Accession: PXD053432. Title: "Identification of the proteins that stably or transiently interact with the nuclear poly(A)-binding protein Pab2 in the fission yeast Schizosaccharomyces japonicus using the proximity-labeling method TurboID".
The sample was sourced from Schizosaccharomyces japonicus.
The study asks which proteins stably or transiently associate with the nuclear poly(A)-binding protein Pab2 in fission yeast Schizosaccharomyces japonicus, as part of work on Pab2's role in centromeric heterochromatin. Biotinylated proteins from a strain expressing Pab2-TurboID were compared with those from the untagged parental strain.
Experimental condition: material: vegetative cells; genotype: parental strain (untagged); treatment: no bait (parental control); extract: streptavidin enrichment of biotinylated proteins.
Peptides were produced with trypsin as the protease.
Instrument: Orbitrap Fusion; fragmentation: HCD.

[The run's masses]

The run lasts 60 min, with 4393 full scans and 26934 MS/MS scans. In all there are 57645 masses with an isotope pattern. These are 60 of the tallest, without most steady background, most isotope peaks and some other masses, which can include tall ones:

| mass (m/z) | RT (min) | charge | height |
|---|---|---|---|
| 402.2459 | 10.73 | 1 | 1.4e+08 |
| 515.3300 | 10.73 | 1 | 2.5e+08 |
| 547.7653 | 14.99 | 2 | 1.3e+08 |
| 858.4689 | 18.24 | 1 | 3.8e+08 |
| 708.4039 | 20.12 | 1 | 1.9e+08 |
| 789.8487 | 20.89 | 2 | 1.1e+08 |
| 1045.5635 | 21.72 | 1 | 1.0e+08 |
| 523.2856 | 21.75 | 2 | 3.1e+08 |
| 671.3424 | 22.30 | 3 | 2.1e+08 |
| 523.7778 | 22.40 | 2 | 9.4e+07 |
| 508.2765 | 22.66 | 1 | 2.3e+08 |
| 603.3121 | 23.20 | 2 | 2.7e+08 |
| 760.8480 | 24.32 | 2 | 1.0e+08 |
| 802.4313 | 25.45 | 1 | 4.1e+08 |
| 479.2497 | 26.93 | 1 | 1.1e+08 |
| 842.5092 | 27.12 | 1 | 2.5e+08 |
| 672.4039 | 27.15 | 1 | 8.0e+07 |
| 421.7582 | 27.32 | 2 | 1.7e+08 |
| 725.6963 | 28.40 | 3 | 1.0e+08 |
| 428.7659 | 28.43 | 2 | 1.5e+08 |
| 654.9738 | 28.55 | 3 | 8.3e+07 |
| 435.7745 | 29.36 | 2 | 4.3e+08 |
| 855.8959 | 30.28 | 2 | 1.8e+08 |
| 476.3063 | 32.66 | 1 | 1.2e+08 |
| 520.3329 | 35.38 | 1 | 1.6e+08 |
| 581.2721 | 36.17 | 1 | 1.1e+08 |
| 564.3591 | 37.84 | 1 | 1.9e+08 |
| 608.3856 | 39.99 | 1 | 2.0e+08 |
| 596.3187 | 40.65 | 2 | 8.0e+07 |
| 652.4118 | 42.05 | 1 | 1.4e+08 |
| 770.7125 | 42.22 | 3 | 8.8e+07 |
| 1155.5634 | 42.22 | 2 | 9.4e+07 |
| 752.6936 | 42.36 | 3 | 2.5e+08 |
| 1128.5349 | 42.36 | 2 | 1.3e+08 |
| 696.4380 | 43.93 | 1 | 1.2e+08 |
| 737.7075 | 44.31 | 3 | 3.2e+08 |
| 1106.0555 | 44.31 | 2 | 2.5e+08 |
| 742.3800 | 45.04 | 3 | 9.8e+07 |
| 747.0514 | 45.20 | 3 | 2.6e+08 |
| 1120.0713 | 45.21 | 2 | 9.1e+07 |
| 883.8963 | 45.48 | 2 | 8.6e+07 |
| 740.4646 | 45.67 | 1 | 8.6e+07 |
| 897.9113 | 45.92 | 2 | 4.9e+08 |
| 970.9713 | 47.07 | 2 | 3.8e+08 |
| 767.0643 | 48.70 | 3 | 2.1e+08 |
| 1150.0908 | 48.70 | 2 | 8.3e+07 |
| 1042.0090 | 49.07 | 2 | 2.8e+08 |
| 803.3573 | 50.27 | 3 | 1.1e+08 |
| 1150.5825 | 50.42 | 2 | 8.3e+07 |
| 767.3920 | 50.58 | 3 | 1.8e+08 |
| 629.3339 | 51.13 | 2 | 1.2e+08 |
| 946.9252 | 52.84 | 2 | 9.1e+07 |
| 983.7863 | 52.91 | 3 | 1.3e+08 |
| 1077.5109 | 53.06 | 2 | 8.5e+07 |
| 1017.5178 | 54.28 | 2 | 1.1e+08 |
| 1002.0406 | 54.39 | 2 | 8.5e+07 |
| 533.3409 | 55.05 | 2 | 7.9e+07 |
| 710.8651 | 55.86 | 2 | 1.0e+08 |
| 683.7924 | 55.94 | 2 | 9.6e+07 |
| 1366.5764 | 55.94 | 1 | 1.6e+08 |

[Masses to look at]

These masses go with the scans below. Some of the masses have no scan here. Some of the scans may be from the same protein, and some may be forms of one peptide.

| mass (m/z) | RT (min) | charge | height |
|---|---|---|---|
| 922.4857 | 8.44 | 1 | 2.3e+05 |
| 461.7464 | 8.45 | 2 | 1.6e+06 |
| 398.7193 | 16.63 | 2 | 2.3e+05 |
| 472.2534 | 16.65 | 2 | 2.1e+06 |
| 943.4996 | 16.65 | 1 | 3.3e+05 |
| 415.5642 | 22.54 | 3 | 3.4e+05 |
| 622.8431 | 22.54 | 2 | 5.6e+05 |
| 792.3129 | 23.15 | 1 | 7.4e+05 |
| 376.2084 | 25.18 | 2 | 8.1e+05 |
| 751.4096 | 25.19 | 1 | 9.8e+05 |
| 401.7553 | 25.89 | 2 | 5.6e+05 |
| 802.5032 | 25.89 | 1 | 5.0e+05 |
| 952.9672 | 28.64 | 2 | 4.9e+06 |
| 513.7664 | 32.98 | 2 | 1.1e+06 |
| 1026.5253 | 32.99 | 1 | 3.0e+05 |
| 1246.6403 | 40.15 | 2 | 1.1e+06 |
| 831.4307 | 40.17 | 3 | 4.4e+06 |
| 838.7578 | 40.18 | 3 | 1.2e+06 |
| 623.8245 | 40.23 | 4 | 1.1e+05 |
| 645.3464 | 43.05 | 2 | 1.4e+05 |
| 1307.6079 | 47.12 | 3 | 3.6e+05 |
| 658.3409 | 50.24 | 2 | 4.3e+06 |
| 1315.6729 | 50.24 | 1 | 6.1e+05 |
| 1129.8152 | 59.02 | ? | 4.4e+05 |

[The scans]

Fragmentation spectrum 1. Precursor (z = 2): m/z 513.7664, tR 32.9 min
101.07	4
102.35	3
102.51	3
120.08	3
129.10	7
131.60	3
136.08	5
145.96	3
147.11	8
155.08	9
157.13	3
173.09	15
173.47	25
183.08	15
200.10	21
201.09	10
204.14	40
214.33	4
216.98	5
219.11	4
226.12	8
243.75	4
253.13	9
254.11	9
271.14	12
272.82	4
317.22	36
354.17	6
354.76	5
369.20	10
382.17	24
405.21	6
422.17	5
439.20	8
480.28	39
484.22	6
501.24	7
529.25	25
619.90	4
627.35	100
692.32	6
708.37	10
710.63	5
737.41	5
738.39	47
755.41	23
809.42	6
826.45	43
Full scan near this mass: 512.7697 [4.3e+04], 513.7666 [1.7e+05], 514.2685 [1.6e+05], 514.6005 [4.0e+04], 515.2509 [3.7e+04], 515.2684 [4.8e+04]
Possible peptides: {"EAAQFYLGK": "99%"}
Source protein: 60S ribosomal protein L35a (rpl35Ab, B6K6S6)
Marked peaks:
101.07 → Q immonium
120.08 → F immonium
129.10 → y1-H2O
136.08 → Y immonium
147.11 → y1
173.09 → a2
183.08 → b2-H2O
200.10 → int(AQ)
201.09 → b2
204.14 → y2
254.11 → b3-H2O
271.14 → int(AAQ)
317.22 → y3
382.17 → b4-H2O
405.21 → y7-NH3^2
480.28 → y4
529.25 → b5-H2O
627.35 → y5
738.39 → y6-NH3
755.41 → y6
809.42 → y7-NH3
826.45 → y7

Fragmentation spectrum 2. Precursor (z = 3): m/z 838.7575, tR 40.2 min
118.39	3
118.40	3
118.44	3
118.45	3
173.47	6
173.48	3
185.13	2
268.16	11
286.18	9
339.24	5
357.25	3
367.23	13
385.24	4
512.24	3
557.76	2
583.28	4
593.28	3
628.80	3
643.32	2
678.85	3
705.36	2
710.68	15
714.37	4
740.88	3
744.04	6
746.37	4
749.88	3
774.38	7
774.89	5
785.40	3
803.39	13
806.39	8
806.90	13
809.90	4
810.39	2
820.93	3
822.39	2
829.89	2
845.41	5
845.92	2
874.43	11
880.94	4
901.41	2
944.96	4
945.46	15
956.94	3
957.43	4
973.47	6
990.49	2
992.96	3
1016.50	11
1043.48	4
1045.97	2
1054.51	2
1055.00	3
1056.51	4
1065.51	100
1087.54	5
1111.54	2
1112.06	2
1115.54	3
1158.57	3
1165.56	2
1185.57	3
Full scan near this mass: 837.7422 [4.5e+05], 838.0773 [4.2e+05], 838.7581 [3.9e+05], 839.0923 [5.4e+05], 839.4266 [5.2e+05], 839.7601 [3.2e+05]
Possible peptides: no confident match

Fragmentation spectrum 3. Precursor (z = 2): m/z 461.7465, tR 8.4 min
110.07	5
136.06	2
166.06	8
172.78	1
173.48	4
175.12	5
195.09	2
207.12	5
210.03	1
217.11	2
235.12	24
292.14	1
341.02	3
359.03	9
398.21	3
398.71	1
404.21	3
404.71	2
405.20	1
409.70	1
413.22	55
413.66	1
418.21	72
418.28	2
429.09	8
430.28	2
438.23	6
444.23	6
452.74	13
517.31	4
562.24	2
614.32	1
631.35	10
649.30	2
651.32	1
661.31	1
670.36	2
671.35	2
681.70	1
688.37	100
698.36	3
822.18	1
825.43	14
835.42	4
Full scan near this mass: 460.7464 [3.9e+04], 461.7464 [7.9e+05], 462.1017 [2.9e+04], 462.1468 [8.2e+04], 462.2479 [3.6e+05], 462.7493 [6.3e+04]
Possible peptides: {"PHGNSGVVR": "99%"}
Source protein: 60S ribosomal protein L35a (rpl35Ab, B6K6S6)
Marked peaks:
110.07 → H immonium
175.12 → y1
195.09 → int(HG)
207.12 → a2
217.11 → b2-H2O
235.12 → b2
292.14 → b3
404.21 → y8-H2O^2
413.22 → y8^2
430.28 → y4
452.74 → precursor-H2O^2
517.31 → y5
614.32 → y6-NH3
631.35 → y6
649.30 → b7
670.36 → y7-H2O
671.35 → y7-NH3
688.37 → y7
825.43 → y8

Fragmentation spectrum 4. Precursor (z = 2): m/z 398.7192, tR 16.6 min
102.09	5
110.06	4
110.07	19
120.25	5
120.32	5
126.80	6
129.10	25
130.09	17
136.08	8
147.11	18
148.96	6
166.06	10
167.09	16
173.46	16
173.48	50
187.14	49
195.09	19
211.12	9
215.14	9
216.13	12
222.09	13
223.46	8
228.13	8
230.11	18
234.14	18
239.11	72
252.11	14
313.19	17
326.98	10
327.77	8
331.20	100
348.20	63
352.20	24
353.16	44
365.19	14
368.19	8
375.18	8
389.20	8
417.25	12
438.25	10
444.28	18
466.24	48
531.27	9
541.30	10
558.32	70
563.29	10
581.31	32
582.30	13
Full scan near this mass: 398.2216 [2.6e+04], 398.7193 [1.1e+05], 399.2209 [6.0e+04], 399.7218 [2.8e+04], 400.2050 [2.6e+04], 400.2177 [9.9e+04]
Possible peptides: {"THNLPSK": "99%"}
Source protein: 60S ribosomal protein L35a (rpl35Ab, B6K6S6)
Marked peaks:
110.07 → H immonium
129.10 → y1-H2O
130.09 → y1-NH3
147.11 → y1
211.12 → a2
216.13 → y2-H2O
228.13 → int(NL)
234.14 → y2
239.11 → b2
252.11 → int(HN)
313.19 → y3-H2O
331.20 → y3
348.20 → y6^2
353.16 → b3
365.19 → int(HNL)
444.28 → y4
466.24 → b4
541.30 → y5-NH3
558.32 → y5
563.29 → b5

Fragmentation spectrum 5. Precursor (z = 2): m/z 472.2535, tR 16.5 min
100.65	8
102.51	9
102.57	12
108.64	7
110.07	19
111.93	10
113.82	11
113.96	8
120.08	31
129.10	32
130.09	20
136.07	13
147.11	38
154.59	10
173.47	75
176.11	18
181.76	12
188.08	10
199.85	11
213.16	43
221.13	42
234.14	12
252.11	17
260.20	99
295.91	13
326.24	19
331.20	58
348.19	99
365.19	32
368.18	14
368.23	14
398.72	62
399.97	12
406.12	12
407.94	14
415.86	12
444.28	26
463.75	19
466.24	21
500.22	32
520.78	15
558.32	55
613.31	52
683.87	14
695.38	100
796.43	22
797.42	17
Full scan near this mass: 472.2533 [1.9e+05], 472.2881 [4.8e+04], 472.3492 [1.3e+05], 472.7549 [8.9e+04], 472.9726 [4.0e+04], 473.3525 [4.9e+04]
Compared with scan 4, the neutral mass is about 147.07 Da heavier. The two peak together, so the shorter may have broken off the longer in the ion source. Shared peaks include that scan's y1, y2, y3, y4, y5 and y6^2. Shifted by that mass: that scan's b3 to 500.22 (b4 here), b4 to 613.31 (b5 here).
Possible peptides: {"FTHNLPSK": "99%"}
Source protein: 60S ribosomal protein L35a (rpl35Ab, B6K6S6)
Marked peaks:
110.07 → H immonium
120.08 → F immonium
129.10 → y1-H2O
130.09 → y1-NH3
147.11 → y1
221.13 → a2
234.14 → y2
252.11 → int(HN)
331.20 → y3
348.19 → y6^2
365.19 → int(HNL)
398.72 → y7^2
444.28 → y4
466.24 → int(THNL)
500.22 → b4
558.32 → y5
613.31 → b5
695.38 → y6
796.43 → y7

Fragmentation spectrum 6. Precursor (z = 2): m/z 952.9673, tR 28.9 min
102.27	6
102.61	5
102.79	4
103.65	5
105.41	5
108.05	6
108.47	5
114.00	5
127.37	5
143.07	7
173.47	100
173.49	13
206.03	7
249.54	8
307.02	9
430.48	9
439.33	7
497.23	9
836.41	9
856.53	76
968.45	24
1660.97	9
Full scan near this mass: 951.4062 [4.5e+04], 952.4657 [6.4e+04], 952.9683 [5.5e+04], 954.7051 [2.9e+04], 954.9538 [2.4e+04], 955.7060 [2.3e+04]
Possible peptides: unassigned

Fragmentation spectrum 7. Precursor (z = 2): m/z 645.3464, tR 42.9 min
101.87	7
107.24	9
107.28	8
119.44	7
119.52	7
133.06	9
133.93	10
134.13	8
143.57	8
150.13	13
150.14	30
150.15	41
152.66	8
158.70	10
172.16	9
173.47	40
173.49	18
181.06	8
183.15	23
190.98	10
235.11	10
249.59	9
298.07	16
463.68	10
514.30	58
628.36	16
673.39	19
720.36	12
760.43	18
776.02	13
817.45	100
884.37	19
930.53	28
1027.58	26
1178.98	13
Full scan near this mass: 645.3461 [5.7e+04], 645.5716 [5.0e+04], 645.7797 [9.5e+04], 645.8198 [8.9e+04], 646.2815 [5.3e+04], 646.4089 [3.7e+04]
Possible peptides: {"DFPIGSTQLGVR": "90%"}
Source protein: Outer membrane voltage-dependent anion-selective channel protein (por1, B6JUS3)
Marked peaks:
235.11 → a2
514.30 → y10^2
673.39 → y6
760.43 → y7
817.45 → y8
930.53 → y9
1027.58 → y10

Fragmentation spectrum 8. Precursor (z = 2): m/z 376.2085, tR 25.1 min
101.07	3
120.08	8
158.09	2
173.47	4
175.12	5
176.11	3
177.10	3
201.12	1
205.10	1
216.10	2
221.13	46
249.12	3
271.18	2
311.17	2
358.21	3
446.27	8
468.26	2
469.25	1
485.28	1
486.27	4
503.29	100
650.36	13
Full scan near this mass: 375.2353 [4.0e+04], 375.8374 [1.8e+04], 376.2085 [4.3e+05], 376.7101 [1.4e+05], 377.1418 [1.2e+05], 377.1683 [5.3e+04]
Possible peptides: {"TFGASLR": "99%"}
Source protein: 60S ribosomal protein L35a (rpl35Ab, B6K6S6)
Marked peaks:
120.08 → F immonium
158.09 → y1-NH3
175.12 → y1
177.10 → int(FG-CO)
201.12 → int(SL)
205.10 → int(FG)
216.10 → int(GAS)
221.13 → a2
249.12 → b2
271.18 → y2-NH3
358.21 → y3-NH3
446.27 → y4
485.28 → y5-H2O
486.27 → y5-NH3
503.29 → y5
650.36 → y6

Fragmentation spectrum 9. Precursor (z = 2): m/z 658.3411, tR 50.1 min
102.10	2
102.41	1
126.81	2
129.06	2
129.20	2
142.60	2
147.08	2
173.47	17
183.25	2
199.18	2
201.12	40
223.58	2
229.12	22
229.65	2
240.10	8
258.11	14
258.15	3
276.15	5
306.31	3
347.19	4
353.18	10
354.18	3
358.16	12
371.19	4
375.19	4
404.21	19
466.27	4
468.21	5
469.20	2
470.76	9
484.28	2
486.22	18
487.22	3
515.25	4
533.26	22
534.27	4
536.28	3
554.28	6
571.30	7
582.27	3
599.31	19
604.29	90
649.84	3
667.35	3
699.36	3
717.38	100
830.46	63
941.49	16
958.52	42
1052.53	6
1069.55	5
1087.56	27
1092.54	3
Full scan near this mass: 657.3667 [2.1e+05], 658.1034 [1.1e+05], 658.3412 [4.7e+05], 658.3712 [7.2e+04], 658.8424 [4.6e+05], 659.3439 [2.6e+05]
Possible peptides: {"DLEQLIAEGAEK": "99%"}
Source protein: 60S acidic ribosomal protein P2-alpha (rpp203, B6K1E5)
Marked peaks:
129.06 → int(GA)
201.12 → a2
229.12 → b2
240.10 → int(EQ-H2O)
258.11 → int(EQ)
258.15 → y2-H2O
276.15 → y2
347.19 → y3
353.18 → int(LEQ-H2O)
358.16 → b3
371.19 → int(LEQ)
404.21 → y4
468.21 → b4-H2O
470.76 → y9-H2O^2
484.28 → int(LEQL)
486.22 → b4
533.26 → y5
582.27 → b5-NH3
599.31 → b5
604.29 → y6
717.38 → y7
830.46 → y8
941.49 → y9-NH3
958.52 → y9
1069.55 → y10-H2O
1087.56 → y10

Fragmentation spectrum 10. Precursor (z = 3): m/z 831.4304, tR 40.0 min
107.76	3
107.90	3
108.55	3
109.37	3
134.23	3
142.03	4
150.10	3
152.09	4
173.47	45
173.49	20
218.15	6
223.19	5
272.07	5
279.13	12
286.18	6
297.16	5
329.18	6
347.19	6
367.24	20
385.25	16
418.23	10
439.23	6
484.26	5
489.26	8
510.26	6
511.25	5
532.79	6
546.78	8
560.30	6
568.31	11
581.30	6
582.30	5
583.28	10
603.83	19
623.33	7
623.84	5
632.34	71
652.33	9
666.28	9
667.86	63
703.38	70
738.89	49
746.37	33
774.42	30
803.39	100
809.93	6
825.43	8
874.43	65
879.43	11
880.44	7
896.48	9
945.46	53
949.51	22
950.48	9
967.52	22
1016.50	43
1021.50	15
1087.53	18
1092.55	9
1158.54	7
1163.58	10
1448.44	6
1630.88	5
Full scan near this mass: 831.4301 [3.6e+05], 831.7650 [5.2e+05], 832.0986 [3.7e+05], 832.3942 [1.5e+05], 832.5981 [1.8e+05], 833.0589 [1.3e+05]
Possible peptides: {"LATVPSGGAAAAPAAGAAAAAAGGEAAAEAK": "99%"}
Source protein: 60S acidic ribosomal protein P2-alpha (rpp203, B6K1E5)
Marked peaks:
218.15 → y2
286.18 → b3
297.16 → int(PAAG)
329.18 → y3-H2O
347.19 → y3
367.24 → b4-H2O
385.25 → b4
418.23 → y4
439.23 → int(PAAGAA)
489.26 → y5
560.30 → y6
746.37 → y8
803.39 → y9
825.43 → precursor-H2O^3
874.43 → y10
896.48 → b11
945.46 → y11
949.51 → b12-H2O
967.52 → b12
1016.50 → y12
1087.53 → y13

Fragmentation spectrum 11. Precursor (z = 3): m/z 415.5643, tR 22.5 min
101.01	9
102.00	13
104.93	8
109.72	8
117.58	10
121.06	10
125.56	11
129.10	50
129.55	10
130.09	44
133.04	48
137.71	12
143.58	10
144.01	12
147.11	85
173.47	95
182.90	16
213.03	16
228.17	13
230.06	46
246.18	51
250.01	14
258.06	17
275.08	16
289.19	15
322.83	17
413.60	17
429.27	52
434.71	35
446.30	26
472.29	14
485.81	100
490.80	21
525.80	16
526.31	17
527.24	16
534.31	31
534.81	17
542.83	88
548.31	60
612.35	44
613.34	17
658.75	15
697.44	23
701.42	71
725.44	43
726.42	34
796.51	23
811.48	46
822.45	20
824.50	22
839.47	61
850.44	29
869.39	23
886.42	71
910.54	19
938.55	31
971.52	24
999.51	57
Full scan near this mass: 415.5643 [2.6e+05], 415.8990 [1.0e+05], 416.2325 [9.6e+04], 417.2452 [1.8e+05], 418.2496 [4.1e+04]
Possible peptides: {"C[+57.0215]NIRPGTSLVK": "99%"}
Source protein: 60S ribosomal protein L35a (rpl35Ab, B6K6S6)
Marked peaks:
129.10 → y1-H2O
130.09 → y1-NH3
133.04 → a1
147.11 → y1
228.17 → y2-H2O
246.18 → y2
258.06 → b2-NH3
275.08 → b2
429.27 → y8^2
434.71 → b8-H2O^2
446.30 → y4
485.81 → y9^2
527.24 → b4-NH3
534.31 → y10-NH3^2
542.83 → y10^2
701.42 → y7
869.39 → b8-NH3
886.42 → b8
971.52 → a9
999.51 → b9

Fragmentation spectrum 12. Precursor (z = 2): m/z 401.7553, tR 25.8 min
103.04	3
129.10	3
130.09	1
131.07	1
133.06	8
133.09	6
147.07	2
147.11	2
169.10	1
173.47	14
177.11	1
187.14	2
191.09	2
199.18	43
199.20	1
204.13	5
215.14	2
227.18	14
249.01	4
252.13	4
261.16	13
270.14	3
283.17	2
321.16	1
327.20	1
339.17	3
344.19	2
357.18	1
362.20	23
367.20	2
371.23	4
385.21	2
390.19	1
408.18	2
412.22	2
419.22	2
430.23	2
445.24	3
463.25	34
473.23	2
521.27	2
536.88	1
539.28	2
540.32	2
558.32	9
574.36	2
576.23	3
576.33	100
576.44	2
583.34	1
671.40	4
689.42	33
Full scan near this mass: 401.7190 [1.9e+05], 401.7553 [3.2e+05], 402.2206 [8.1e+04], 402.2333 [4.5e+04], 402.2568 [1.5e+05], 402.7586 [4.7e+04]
Possible peptides: {"LLLTTGGK": "99%"}
Source protein: 60S acidic ribosomal protein P2-alpha (rpp203, B6K1E5)
Marked peaks:
129.10 → y1-H2O
130.09 → y1-NH3
147.11 → y1
187.14 → int(LT-CO)
199.18 → a2
204.13 → y2
215.14 → int(LT)
227.18 → b2
261.16 → y3
344.19 → y4-H2O
362.20 → y4
445.24 → y5-H2O
463.25 → y5
558.32 → y6-H2O
576.33 → y6
671.40 → y7-H2O
689.42 → y7

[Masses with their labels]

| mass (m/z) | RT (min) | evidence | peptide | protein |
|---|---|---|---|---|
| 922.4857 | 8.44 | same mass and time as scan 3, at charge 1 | PHGNSGVVR | rpl35Ab |
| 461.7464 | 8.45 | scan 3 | PHGNSGVVR | rpl35Ab |
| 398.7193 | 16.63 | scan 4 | THNLPSK | rpl35Ab |
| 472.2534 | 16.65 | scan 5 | FTHNLPSK | rpl35Ab |
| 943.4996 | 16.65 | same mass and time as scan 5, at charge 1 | FTHNLPSK | rpl35Ab |
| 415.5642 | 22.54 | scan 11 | C[+57.0215]NIRPGTSLVK | rpl35Ab |
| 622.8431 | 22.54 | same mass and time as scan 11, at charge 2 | C[+57.0215]NIRPGTSLVK | rpl35Ab |
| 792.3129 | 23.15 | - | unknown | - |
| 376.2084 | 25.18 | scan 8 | TFGASLR | rpl35Ab |
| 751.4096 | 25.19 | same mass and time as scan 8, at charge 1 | TFGASLR | rpl35Ab |
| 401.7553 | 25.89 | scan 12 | LLLTTGGK | rpp203 |
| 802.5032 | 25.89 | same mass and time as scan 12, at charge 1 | LLLTTGGK | rpp203 |
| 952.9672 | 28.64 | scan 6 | unknown | - |
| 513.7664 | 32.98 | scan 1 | EAAQFYLGK | rpl35Ab |
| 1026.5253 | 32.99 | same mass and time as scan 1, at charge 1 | EAAQFYLGK | rpl35Ab |
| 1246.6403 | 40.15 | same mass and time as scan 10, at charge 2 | LATVPSGGAAAAPAAGAAAAAAGGEAAAEAK | rpp203 |
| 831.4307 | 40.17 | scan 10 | LATVPSGGAAAAPAAGAAAAAAGGEAAAEAK | rpp203 |
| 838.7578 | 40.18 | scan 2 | unknown | - |
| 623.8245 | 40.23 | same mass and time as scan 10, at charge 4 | LATVPSGGAAAAPAAGAAAAAAGGEAAAEAK | rpp203 |
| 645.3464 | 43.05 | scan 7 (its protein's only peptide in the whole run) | DFPIGSTQLGVR | por1 (rests on one peptide) |
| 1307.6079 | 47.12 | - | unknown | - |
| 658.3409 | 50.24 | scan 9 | DLEQLIAEGAEK | rpp203 |
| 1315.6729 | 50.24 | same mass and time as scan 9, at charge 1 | DLEQLIAEGAEK | rpp203 |
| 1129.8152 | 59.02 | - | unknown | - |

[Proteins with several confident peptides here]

- Scans 1, 3, 4, 5, 8 and 11: 6 peptides of 60S ribosomal protein L35a (rpl35Ab, B6K6S6). These scans cover residues 22-32, 40-48, 75-83 and 86-100 of its 108 residues.
- Scans 9, 10 and 12: 3 peptides of 60S acidic ribosomal protein P2-alpha (rpp203, B6K1E5). These scans cover residues 8-15 and 50-92 of its 111 residues.